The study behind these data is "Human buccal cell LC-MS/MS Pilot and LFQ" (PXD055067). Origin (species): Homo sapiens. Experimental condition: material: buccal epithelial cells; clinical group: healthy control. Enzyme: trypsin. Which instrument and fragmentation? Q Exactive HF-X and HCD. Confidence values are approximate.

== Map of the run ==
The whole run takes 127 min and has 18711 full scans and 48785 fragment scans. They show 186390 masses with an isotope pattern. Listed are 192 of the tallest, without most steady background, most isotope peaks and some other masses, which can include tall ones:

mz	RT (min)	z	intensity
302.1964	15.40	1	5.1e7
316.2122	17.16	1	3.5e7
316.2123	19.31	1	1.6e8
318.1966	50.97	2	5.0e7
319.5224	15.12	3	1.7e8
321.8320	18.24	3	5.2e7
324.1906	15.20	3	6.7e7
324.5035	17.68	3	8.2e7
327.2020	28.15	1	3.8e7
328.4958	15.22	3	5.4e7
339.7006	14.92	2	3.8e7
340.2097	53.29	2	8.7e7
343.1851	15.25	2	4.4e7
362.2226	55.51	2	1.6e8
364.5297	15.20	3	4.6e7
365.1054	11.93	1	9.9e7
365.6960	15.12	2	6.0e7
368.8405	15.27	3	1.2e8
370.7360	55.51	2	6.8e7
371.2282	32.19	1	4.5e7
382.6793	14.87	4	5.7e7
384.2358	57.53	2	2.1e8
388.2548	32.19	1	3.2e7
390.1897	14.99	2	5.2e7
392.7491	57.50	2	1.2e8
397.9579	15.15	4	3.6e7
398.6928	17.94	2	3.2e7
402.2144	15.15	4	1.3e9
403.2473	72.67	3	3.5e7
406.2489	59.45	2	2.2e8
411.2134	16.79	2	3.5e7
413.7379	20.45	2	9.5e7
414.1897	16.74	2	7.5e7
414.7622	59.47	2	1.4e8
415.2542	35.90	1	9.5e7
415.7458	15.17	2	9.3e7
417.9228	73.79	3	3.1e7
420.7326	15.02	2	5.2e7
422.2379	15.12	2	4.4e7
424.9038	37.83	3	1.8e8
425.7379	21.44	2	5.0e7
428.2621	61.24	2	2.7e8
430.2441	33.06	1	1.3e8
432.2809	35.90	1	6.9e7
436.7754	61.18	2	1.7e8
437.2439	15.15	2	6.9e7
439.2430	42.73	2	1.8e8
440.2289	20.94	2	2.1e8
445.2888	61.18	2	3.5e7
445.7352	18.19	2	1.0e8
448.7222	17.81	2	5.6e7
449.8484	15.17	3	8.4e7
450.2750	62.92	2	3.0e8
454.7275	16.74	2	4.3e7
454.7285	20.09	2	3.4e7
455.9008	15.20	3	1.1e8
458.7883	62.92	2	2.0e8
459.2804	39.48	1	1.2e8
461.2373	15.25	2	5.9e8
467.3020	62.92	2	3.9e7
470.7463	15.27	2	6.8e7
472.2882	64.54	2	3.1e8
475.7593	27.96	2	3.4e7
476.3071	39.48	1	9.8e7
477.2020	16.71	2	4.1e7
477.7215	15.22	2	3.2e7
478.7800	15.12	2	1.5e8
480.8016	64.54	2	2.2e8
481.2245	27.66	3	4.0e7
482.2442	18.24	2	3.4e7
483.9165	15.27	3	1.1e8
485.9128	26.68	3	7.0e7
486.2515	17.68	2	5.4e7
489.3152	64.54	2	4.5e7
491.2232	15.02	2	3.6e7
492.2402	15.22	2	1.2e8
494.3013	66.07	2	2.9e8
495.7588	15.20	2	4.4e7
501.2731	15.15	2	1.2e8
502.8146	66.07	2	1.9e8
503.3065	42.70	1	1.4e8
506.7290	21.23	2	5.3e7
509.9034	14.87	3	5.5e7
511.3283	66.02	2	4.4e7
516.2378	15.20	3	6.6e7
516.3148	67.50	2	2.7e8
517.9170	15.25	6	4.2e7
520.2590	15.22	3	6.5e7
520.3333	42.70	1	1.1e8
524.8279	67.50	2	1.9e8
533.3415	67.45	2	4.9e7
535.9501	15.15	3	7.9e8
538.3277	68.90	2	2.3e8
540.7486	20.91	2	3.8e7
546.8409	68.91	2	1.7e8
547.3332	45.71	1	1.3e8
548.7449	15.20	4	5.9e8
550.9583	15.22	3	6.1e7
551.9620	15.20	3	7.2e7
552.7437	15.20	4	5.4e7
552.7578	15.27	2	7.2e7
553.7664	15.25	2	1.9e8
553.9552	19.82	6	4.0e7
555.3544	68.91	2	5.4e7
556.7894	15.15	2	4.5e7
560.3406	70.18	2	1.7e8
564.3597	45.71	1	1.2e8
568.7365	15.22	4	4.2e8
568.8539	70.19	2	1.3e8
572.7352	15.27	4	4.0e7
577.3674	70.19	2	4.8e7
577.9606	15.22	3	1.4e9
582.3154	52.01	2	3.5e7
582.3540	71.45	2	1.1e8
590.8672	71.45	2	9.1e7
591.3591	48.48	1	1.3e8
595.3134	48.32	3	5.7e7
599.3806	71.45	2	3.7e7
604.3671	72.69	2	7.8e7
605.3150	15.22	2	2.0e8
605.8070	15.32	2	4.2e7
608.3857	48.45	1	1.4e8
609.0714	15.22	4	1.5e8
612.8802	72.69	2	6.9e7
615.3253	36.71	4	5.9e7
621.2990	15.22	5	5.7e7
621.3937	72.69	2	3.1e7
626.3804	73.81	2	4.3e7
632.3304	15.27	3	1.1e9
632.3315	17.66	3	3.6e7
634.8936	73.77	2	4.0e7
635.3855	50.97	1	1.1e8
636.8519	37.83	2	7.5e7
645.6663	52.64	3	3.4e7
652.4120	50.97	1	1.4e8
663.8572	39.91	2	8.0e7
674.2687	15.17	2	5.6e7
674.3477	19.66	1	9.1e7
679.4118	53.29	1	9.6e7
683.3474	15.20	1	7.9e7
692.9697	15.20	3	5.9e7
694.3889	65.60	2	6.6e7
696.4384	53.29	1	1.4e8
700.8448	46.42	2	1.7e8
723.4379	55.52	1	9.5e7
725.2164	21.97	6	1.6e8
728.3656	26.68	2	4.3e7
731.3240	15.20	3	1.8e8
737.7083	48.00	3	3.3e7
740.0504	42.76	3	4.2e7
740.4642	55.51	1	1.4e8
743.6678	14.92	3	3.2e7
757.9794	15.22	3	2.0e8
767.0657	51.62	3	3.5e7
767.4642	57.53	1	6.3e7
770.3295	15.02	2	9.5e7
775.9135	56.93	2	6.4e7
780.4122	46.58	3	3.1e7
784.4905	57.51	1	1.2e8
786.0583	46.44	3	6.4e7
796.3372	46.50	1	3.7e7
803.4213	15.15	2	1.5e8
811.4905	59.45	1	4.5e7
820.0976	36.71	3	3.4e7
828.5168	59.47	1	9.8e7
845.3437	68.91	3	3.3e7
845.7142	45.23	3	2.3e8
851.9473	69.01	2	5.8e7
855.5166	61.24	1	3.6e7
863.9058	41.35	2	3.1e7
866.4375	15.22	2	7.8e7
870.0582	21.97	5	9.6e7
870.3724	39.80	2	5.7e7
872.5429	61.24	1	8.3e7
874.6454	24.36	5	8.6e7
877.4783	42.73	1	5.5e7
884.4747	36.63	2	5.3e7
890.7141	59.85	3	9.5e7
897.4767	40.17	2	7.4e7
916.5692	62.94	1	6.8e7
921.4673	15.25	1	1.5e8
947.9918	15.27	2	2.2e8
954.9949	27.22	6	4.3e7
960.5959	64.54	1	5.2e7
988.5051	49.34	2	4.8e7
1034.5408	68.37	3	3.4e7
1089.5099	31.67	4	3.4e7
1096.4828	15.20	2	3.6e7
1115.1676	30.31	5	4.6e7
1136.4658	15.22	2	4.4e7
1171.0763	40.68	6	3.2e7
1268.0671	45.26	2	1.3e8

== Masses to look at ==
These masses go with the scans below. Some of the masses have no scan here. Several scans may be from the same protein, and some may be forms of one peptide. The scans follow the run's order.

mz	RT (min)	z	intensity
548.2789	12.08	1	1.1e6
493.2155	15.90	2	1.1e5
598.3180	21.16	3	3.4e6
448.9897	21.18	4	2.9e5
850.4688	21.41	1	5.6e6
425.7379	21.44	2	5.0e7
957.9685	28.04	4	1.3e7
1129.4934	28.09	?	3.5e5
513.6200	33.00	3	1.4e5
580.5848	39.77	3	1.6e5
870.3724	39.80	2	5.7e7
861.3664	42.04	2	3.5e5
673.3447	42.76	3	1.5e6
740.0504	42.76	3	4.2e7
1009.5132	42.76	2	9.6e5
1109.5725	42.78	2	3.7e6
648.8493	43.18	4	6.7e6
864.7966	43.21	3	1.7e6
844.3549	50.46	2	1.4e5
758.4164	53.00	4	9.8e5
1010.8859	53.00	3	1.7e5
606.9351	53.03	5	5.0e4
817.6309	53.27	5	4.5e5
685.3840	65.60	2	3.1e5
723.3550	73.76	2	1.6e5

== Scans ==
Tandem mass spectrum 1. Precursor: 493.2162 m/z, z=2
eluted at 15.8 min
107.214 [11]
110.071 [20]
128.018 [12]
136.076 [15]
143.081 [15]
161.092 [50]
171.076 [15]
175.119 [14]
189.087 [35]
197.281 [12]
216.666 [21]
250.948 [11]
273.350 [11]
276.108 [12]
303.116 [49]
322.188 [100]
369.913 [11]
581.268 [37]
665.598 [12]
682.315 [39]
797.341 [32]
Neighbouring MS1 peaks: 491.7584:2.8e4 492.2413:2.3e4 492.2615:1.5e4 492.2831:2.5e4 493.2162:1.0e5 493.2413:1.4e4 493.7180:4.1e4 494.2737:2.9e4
Peptide candidates:
1. TSDTSGDFR, 99%
Fragment assignments: y2 322.19, a2 161.09, y6 682.32, y5 581.27, b2 189.09, y7 797.34, b2-18 171.08, y1 175.12

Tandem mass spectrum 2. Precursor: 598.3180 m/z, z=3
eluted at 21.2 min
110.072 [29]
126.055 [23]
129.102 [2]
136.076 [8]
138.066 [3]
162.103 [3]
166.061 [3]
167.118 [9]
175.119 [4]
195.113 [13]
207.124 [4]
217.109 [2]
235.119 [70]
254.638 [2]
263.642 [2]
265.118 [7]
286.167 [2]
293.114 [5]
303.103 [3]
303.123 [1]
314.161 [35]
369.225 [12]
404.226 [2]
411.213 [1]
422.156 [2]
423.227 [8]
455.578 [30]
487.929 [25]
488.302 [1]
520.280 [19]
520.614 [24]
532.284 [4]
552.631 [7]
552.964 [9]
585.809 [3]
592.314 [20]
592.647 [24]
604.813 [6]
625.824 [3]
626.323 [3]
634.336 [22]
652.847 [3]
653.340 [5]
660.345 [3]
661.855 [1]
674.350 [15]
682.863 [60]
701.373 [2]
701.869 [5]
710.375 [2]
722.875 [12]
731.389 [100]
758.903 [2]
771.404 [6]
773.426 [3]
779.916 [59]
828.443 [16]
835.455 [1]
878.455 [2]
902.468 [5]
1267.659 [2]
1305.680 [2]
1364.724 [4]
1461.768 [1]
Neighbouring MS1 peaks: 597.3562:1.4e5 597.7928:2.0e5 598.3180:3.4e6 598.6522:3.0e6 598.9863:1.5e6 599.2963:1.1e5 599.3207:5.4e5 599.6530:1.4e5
Peptide candidates:
1. HPPPPPFQNQQRPPR, 99%
Fragment assignments: y12^2+ 731.39, b2 235.12, y11^2+ 682.86, y13^2+ 779.92, b3-18 314.16, immonium H 110.07, y12^3+ 487.93, prec-17^3+ 592.65, y13^3+ 13C 520.61, y10^2+ 634.34, prec-18^3+ 592.31, y13^3+ 520.28, y14^2+ 828.44, y11-17^2+ 674.35, int(PP) 195.11, y12-17^2+ 722.88, y3 369.23, int(PP-28) 167.12, y14^3+ 13C 552.96, y14^3+ 552.63, y13-17^2+ 771.40, y1 175.12, y11 1364.72, a2 207.12, y9^2+ 585.81, y10-17^2+ 13C 626.32, y10-17^2+ 625.82, y10 1267.66, b2-18 217.11, b5-18^2+ 254.64, y7-17 878.46, b5^2+ 263.64, y12 1461.77, b4-18 411.21
Likely interfering peptide: YEELQQTAGR, charge 2, m/z 597.79; its peaks: b2 293.11, y4 404.23, b3 422.16, y5 532.28, y6 660.35, y7 773.43, y8 902.47

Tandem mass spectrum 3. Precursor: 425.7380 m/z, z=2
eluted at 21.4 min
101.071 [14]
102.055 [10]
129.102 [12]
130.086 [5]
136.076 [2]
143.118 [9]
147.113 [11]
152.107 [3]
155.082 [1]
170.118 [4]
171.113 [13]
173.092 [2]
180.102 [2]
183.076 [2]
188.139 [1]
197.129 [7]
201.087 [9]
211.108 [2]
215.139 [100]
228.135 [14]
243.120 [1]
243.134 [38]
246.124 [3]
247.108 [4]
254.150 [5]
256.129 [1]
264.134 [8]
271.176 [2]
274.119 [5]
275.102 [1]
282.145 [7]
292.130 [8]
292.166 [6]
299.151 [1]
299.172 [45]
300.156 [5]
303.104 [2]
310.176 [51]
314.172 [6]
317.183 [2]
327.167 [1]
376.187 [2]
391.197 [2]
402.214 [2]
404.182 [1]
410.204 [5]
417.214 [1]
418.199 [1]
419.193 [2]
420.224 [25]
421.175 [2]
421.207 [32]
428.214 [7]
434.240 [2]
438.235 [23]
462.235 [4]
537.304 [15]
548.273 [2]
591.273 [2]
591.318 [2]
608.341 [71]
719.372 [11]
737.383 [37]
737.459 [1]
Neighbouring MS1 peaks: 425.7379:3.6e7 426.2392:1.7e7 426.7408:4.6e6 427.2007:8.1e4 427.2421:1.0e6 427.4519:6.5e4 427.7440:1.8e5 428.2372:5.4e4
Peptide candidates:
1. LEAVQYK, 99%
Fragment assignments: a2 215.14, y5 608.34, y2 310.18, int(AVQ) 299.17, b2 243.13, y6 737.38, y3-17 421.21, y3-18 420.22, y3 438.24, y4 537.30, immonium Q 101.07, int(VQ) 228.14, int(AV) 171.11, y1-18 129.10, y6-18 719.37, y1 147.11, immonium E 102.06, int(AV-28) 143.12, int(EA) 201.09, int(QY-28) 264.13, int(QY) 292.13, int(EAV-18) 282.15, int(EAVQ) 428.21, y2-18 292.17, b3 314.17, int(EAV) 300.16, y1-17 130.09, int(AVQY) 462.24, int(EA-28) 173.09, y5-17 591.32, immonium Y 136.08, int(VQY) 391.20, int(EA-18) 183.08

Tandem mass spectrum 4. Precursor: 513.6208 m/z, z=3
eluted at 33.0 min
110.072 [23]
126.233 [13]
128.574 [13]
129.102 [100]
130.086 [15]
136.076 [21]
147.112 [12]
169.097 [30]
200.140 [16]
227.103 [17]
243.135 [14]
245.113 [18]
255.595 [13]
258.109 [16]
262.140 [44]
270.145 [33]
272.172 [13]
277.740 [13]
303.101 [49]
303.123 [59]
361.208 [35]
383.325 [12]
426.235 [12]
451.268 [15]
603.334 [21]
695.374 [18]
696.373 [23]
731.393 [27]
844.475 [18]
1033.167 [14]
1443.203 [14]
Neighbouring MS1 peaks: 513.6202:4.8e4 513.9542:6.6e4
Peptide candidates:
1. AKPATPEIQEIVDK, 99%
Fragment assignments: y1-18 129.10, y2 262.14, y3 361.21, int(PAT) 270.15, y6 731.39, y5 603.33, y2-17 245.11, b7 695.37, y7 844.48, b2 200.14, b5-18 451.27, y1-17 130.09, y1 147.11

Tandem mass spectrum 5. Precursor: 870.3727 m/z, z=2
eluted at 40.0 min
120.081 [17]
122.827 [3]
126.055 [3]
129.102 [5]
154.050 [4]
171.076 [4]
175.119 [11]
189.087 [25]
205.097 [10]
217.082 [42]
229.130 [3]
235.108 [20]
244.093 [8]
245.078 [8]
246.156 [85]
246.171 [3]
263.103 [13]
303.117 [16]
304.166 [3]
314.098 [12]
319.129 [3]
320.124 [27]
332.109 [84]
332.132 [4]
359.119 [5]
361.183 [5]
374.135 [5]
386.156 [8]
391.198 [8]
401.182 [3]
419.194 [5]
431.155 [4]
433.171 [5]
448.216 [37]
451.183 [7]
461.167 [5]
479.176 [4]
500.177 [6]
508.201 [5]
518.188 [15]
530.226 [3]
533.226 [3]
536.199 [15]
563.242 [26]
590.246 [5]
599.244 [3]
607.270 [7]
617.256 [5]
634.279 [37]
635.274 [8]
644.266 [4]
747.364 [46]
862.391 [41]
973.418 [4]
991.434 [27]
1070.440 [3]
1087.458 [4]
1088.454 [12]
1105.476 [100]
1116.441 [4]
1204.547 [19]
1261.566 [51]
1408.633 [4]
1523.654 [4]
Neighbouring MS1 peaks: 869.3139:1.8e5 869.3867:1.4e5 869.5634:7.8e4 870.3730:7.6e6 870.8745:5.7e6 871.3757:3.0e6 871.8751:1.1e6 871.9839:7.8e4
Peptide candidates:
1. SEDFGVNEDLADSDAR, 99%
Fragment assignments: y10 1105.48, y2 246.16, b3 332.11, y12 1261.57, y7 747.36, b2 217.08, y8 862.39, y4 448.22, y6 634.28, int(DFG) 320.12, y9 991.43, y5 563.24, a2 189.09, int(DF-28) 235.11, y11 1204.55, immonium F 120.08, b5-18 518.19, b5 536.20, int(DF) 263.10, b3-18 314.10, b10-18 1088.45, y1 175.12, int(FG) 205.10, int(ED) 245.08, int(NE) 244.09, b6 635.27, a4 451.18, a6 607.27, y3 361.18, b6-18 617.26, int(DFGV) 419.19, int(NED) 359.12, b4-18 461.17, a5 508.20, y10-18 1087.46, y14 1523.65, y9-18 973.42, b4 479.18, y13 1408.63, int(FGV) 304.17, y2-17 229.13

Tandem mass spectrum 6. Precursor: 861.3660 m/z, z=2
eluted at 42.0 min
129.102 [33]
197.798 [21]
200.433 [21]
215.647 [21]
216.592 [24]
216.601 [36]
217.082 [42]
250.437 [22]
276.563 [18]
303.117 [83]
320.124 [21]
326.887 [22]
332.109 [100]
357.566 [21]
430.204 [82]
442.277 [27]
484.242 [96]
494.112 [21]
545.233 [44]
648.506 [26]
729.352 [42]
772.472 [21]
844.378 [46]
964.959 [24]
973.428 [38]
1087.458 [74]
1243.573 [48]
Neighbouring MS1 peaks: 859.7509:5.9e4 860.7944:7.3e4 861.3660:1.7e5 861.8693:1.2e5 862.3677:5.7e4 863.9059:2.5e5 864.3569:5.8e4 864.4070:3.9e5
Peptide candidates:
1. SEDFGVNEDLADS(-18.01)DAR, 45%
2. SEDFGVNEDLADSD(-18.01)AR, 40%
3. other, 15%
Fragment assignments for the leading candidate: b3 332.11, y4 430.20, y10 1087.46, y12 1243.57, y8 844.38, y5 545.23, y7 729.35, b2 217.08, y9 973.43, int(DFG) 320.12

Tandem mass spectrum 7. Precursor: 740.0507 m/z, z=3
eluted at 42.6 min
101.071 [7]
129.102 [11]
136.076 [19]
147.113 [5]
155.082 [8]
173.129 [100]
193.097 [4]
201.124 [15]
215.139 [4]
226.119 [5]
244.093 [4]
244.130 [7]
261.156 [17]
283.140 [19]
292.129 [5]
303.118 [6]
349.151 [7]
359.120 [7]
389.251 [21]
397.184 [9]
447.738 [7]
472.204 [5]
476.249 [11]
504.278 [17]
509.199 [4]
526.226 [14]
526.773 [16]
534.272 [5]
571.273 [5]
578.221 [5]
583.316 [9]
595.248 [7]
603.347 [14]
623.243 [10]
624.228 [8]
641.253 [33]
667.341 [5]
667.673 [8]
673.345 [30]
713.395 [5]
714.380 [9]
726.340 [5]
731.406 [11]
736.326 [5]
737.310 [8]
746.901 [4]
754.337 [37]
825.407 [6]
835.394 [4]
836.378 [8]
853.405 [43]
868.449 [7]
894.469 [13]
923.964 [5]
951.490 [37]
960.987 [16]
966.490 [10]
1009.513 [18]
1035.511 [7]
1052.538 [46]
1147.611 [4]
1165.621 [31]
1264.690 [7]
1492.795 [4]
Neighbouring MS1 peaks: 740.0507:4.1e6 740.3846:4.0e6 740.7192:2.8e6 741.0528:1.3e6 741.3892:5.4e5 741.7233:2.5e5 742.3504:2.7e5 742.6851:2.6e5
Peptide candidates:
1. SLPGQNEDLVLTGYQVDKNK, 99%
Fragment assignments: a2 173.13, y9 1052.54, y8 951.49, int(PGQNED) 641.25, y10 1165.62, y18^3+ 673.35, y3 389.25, immonium Y 136.08, int(PGQ) 283.14, y18^2+ 1009.51, y4 504.28, y2 261.16, y9^2+ 526.77, y17^2+ 960.99, b2 201.12, int(PGQNE) 526.23, y5 603.35, y7 894.47, y6 731.41, y8^2+ 476.25, y1-18 129.10, int(PGQN) 397.18, y10^2+ 583.32, y6-17 714.38, int(PG) 155.08, y11 1264.69, y7^2+ 447.74, y15^2+ 868.45, b10-18 1035.51, y2-17 244.13, int(NED) 359.12, immonium Q 101.07, int(GYQ) 349.15, b7 726.34, y6-18 713.40, y1 147.11, int(NEDL) 472.20, int(YQ) 292.13, y16-17^2+ 923.96, int(LT) 215.14, y13^2+ 746.90, y10-18 1147.61, y13 1492.80, int(NE) 244.09

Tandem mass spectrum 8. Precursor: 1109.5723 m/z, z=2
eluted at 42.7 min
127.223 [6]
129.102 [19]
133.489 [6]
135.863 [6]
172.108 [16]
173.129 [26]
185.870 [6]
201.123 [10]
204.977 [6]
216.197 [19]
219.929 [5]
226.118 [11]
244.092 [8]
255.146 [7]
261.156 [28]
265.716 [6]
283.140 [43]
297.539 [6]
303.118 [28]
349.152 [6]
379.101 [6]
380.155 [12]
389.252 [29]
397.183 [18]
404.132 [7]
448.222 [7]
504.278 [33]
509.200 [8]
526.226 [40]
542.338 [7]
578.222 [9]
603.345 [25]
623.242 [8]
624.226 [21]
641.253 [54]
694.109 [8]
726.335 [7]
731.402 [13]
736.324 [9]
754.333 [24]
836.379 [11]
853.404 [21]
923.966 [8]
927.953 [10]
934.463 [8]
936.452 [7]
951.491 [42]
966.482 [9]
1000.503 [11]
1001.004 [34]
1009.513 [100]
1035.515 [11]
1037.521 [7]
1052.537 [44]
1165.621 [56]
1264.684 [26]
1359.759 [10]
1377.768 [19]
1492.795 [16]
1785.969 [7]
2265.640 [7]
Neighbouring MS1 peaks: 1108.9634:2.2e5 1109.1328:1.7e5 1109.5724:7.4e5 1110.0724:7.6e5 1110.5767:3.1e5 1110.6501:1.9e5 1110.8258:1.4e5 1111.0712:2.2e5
The same neutral mass as scan 7, in a different charge state and at about the same time. Shared peaks include that scan's y5, y6, y8, y9, y10, y11, y13 and y18^2+.
Peptide candidates:
1. SLPGQNEDLVLTGYQVDKNK, 99%
Fragment assignments: y18^2+ 1009.51, y10 1165.62, int(PGQNED) 641.25, y9 1052.54, int(PGQ) 283.14, y8 951.49, int(PGQNE) 526.23, y18-17^2+ 1001.00, y4 504.28, y3 389.25, y2 261.16, y11 1264.68, a2 173.13, y5 603.35, y12 1377.77, y1-18 129.10, int(PGQN) 397.18, y13 1492.80, y6 731.40, b10-18 1035.52, y18-18^2+ 1000.50, y12-18 1359.76, b2 201.12, y16-17^2+ 923.97, int(NE) 244.09, y8-17 934.46, b9-18 936.45, b7 726.34, int(GYQV) 448.22, int(GYQ) 349.15

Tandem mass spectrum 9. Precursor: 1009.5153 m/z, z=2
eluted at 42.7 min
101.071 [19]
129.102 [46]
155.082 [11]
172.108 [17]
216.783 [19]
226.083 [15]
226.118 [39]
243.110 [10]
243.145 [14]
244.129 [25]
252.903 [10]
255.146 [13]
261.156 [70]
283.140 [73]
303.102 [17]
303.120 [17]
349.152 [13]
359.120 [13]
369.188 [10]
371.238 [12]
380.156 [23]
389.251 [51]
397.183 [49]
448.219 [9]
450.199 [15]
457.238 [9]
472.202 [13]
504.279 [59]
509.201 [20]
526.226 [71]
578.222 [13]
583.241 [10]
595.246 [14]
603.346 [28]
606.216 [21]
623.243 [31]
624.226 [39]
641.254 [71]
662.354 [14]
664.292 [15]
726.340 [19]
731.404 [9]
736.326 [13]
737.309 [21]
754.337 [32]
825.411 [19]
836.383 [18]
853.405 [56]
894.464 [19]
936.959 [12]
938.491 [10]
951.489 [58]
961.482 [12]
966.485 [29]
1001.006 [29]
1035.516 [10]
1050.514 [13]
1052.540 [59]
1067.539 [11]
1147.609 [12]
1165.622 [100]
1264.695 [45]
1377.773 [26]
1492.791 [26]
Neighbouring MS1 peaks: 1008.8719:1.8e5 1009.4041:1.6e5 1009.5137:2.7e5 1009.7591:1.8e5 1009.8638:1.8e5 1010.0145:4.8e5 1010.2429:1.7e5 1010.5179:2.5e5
Relative to scan 8, this peptide measures about 200.11 Da lighter. The two peak together, so the shorter may have broken off the longer in the ion source. Recurring here: scan 8's y5, y6, y8, y9, y10, y11, y12 and y13. Moved by the same mass: that scan's b7 to 526.23 (b5 here).
Peptide candidates:
1. PGQNEDLVLTGYQVDKNK, 95%
Fragment assignments: y10 1165.62, b3 283.14, b6 641.25, b5 526.23, y2 261.16, y4 504.28, y9 1052.54, y8 951.49, b8 853.41, y3 389.25, b4 397.18, y1-18 129.10, y11 1264.70, b6-17 624.23, b7 754.34, b6-18 623.24, b9 966.49, prec-17^2+ 1001.01, y5 603.35, y12 1377.77, y13 1492.79, y2-17 244.13, b4-17 380.16, b7-17 737.31, b5-17 509.20, immonium Q 101.07, a7 726.34, a8 825.41, y7 894.46, b8-17 836.38, int(TGYQ) 450.20, y2-18 243.15, int(NEDL) 472.20, b7-18 736.33, int(NED) 359.12, b10-17 1050.51, a3 255.15, int(GYQ) 349.15, y10-18 1147.61, y3-18 371.24, b2 155.08, b10 1067.54, int(QN) 243.11, a4 369.19, y9-17 1035.52, a9 938.49, int(VDKN) 457.24, y6 731.40, int(GYQV) 448.22

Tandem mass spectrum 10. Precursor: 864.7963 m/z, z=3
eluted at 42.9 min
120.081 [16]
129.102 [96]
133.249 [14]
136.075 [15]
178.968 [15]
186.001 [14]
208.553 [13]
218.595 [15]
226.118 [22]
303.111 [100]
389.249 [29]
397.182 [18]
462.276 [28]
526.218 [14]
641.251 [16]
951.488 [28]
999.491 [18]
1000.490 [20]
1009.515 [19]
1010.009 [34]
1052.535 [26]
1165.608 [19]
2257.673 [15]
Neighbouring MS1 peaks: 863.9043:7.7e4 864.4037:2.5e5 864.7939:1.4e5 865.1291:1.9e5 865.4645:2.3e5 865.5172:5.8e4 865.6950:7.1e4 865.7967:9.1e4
Against scan 7, the neutral mass is about 374.24 Da heavier. Recurring here: scan 7's y3, y8, y9, y10 and y18^2+.
Peptide candidates:
1. VFKSLPGQNEDLVLTGYQVDKNK, 90%
Fragment assignments: y1-18 129.10, y18^2+ 13C 1010.01, y3 389.25, y8 951.49, b4 462.28, y9 1052.54, y18-18^2+ 1000.49, y10 1165.61, y18^2+ 1009.52, int(PGQN) 397.18, int(PGQNED) 641.25, immonium F 120.08, immonium Y 136.08

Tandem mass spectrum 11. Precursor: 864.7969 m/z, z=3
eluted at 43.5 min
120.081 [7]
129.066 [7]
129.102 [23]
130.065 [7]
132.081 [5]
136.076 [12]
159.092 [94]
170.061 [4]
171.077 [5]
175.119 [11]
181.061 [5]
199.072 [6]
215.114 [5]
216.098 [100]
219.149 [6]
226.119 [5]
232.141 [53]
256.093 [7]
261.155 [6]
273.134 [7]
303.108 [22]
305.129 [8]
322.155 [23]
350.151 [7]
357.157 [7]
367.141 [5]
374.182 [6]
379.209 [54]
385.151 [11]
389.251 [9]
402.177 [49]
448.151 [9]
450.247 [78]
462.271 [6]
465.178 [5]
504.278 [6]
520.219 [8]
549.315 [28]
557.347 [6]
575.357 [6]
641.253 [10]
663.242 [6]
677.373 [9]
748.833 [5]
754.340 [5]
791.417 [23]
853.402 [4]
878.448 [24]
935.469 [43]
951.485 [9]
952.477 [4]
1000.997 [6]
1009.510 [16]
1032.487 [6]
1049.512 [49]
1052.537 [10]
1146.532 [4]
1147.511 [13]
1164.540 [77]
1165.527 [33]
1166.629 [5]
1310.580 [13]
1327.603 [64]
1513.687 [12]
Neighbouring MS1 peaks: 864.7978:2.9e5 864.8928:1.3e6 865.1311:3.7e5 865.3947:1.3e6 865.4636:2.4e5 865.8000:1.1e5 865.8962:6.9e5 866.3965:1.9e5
Same precursor as scan 10. Shared peaks include scan 10's b4, y3, y8, y9 and y18^2+.
Peptide candidates:
1. VFKSLPGQNEDLVLTGYQVDKNK, 90%
Fragment assignments: y1-18 129.10, y18^2+ 1009.51, immonium Y 136.08, y9 1052.54, y3 389.25, y8 951.49, immonium F 120.08, b5-18 557.35, y2 261.16, y4 504.28, a2 219.15, b5 575.36, y18-17^2+ 1001.00, b4 462.27, y17-17^2+ 952.48

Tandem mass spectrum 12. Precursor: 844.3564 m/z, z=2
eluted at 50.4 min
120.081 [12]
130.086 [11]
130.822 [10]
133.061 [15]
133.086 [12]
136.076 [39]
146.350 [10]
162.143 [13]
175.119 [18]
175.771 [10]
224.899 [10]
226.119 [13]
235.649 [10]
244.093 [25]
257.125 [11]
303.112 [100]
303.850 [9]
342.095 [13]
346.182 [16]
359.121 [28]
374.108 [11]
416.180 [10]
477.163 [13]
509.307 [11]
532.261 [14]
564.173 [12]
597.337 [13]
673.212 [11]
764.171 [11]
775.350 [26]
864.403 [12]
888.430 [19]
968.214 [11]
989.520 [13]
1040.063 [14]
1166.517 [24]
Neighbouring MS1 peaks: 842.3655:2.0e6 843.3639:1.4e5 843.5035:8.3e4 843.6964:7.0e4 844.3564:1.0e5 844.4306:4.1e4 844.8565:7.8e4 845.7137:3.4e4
Peptide candidates:
1. DQDYDYLNEWGNR, 99%
Fragment assignments: immonium Y 136.08, b3 359.12, y6 775.35, b2 244.09, y9 1166.52, y7 888.43, y1 175.12, y3 346.18, y4 532.26, b3-17 342.10

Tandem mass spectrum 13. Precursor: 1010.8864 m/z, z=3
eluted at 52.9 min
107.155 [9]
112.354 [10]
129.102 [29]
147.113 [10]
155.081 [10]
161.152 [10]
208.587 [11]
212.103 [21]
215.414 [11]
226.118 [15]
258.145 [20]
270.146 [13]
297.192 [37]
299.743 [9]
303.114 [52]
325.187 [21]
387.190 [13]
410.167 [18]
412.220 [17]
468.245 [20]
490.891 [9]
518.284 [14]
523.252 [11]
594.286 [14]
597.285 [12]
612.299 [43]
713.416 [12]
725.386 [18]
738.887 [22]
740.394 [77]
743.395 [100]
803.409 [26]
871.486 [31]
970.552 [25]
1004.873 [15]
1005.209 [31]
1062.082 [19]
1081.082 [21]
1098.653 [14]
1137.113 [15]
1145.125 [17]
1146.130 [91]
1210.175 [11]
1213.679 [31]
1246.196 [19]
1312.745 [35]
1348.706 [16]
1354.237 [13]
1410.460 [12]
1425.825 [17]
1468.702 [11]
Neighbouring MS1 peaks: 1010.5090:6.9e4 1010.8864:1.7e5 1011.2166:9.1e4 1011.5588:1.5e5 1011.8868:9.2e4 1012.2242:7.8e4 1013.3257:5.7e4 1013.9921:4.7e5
Peptide candidates:
1. PGGLSEAKPATPEIQEIVDKVKPQLEEK, 99%
Fragment assignments: y6 743.40, y20^2+ 1146.13, b8 740.39, b7 612.30, a4 297.19, y11 1312.75, y10 1213.68, prec-17^3+ 1005.21, y7 871.49, y1-18 129.10, b16^2+ 803.41, y8 970.55, b15^2+ 738.89, b3 212.10, b4 325.19, y2-18 258.15, int(PEIQ) 468.25, y18^2+ 1062.08, y6-18 725.39, y12 1425.83, b5 412.22, b14 1348.71, y20-18^2+ 1137.11, int(PQ) 226.12, prec-18^3+ 1004.87, y4 518.28, y9 1098.65, b7-18 594.29, int(PAT) 270.15, y3-18 387.19, int(PEIQE) 597.29, y12^2+ 713.42, y21^2+ 1210.18, b6-18 523.25, b2 155.08, y1 147.11

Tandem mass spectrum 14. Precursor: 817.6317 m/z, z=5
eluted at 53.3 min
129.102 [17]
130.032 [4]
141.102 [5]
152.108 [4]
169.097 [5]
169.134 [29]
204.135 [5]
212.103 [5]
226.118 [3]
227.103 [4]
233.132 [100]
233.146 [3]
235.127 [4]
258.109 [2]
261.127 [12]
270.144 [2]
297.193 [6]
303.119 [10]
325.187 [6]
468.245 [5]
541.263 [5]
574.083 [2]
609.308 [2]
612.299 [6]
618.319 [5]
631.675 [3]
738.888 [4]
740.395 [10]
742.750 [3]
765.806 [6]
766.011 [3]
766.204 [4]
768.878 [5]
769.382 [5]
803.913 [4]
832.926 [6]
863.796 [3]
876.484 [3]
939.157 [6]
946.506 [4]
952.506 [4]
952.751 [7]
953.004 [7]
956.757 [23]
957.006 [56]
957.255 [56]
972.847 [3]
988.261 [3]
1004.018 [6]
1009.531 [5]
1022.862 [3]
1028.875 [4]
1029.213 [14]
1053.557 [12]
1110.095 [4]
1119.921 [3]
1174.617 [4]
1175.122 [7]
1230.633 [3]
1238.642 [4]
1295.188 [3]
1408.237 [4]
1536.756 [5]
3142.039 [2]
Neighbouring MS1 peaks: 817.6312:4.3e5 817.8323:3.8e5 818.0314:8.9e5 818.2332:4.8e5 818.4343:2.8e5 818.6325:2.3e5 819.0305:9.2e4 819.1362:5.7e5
Peptide candidates:
1. M(+15.99)IPGGLSEAKPATPEIQEIVDKVKPQLEEKTNETYGK, 90%
Fragment assignments: a2 233.13, y1-18 129.10, y27^3+ 13C 1029.21, y18^2+ 1053.56, b2 261.13, y19^3+ 740.40, y20^2+ 13C 1175.12, y17^2+ 1004.02, y14^2+ 832.93, int(AKP) 297.19, int(IPGG) 325.19, y24^3+ 939.16, y4 468.25, y13^2+ 13C 769.38, y2 204.14, int(PGG) 212.10, int(PGGLSE) 541.26, y13 1536.76, y13^2+ 768.88, y19^2+ 1110.10, y20^2+ 1174.62, y24^2+ 1408.24, y27^3+ 1028.88, y16^2+ 946.51, y21^2+ 1238.64, y22^2+ 1295.19, y25^3+ 972.85, y22^3+ 863.80, int(PAT) 270.14

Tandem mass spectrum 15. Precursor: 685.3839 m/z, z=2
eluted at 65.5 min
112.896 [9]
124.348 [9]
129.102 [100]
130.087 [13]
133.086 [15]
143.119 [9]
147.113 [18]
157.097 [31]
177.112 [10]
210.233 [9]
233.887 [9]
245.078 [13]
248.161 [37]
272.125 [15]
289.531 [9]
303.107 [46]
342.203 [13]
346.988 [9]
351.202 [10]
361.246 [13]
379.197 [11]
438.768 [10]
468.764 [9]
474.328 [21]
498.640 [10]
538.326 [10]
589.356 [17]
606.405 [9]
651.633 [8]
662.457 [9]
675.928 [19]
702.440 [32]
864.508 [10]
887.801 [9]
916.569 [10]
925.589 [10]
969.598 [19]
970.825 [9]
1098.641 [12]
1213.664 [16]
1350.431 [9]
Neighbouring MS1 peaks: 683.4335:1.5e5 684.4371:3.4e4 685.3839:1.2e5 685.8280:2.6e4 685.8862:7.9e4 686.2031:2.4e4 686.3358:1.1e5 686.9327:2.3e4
Peptide candidates:
1. GVDEAT(-18.01)IIDILTK, 50%
2. GVDE(-18.01)ATIIDILTK, 5%
3. other, 45%
Fragment assignments for the leading candidate: a2 129.10, y2 248.16, y6 702.44, b2 157.10, y4 474.33, y9 969.60, y1 147.11, y5 589.36, y11 1213.66, b3 272.13, y1-17 130.09, int(DE) 245.08, y3 361.25, int(IID) 342.20, y10 1098.64

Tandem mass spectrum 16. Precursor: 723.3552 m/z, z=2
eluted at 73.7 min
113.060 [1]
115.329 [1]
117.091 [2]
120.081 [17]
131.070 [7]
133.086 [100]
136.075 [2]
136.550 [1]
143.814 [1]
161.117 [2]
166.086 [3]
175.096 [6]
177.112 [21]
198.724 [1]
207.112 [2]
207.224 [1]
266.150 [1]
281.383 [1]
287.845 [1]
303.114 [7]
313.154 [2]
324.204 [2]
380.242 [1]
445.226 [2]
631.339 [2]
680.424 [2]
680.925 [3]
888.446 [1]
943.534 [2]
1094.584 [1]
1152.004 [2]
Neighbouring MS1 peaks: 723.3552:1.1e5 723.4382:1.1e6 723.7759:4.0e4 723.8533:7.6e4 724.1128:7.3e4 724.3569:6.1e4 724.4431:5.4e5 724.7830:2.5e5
Peptide candidates:
1. FPSVSLQEASSFF, 80%
2. other, 20%
Fragment assignments: immonium F 120.08, y1 166.09, y2 313.15, b6 631.34, b8 888.45

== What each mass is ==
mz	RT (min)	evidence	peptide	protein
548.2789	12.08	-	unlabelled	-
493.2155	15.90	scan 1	TSDTSGDFR	ANXA1
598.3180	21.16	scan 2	HPPPPPFQNQQRPPR	PRR4
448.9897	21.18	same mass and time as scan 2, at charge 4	HPPPPPFQNQQRPPR	PRR4
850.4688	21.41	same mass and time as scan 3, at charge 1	LEAVQYK	CSTA
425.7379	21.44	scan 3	LEAVQYK	CSTA
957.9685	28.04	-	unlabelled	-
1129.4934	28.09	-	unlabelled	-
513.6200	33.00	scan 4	AKPATPEIQEIVDK	CSTA
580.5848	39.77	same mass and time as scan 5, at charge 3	SEDFGVNEDLADSDAR	ANXA1
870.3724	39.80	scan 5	SEDFGVNEDLADSDAR	ANXA1
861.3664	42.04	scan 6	SEDFGVNEDLADS(-18.01)DAR (site uncertain)	ANXA1
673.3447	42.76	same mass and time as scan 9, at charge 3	PGQNEDLVLTGYQVDKNK	CSTA
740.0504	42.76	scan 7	SLPGQNEDLVLTGYQVDKNK	CSTA
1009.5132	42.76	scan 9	PGQNEDLVLTGYQVDKNK	CSTA
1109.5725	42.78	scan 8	SLPGQNEDLVLTGYQVDKNK	CSTA
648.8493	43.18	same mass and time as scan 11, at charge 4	VFKSLPGQNEDLVLTGYQVDKNK	CSTA
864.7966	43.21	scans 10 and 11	VFKSLPGQNEDLVLTGYQVDKNK	CSTA
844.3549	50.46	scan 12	DQDYDYLNEWGNR	CDH1
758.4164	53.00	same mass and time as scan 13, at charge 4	PGGLSEAKPATPEIQEIVDKVKPQLEEK	CSTA
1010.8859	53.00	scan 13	PGGLSEAKPATPEIQEIVDKVKPQLEEK	CSTA
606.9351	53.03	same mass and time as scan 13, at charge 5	PGGLSEAKPATPEIQEIVDKVKPQLEEK	CSTA
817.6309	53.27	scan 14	M(+15.99)IPGGLSEAKPATPEIQEIVDKVKPQLEEKTNETYGK	CSTA
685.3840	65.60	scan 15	GVDEAT(-18.01)IIDILTK (only a guess)	ANXA1, if the peptide is right
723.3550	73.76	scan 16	FPSVSLQEASSFF (uncertain)	PRR4, if the peptide is right

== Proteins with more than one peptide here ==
- Scans 1, 5 and 6: 2 peptides of Annexin A1 (ANXA1, P04083). These scans cover residues 169-177 and 189-204 of its 346 residues. Scan 15 may belong here too.
- Scans 3, 4, 7, 8, 9, 10, 11, 13 and 14: 7 peptides of Cystatin-A (CSTA, P01040). These scans cover residues 1-44 and 69-91 of its 98 residues.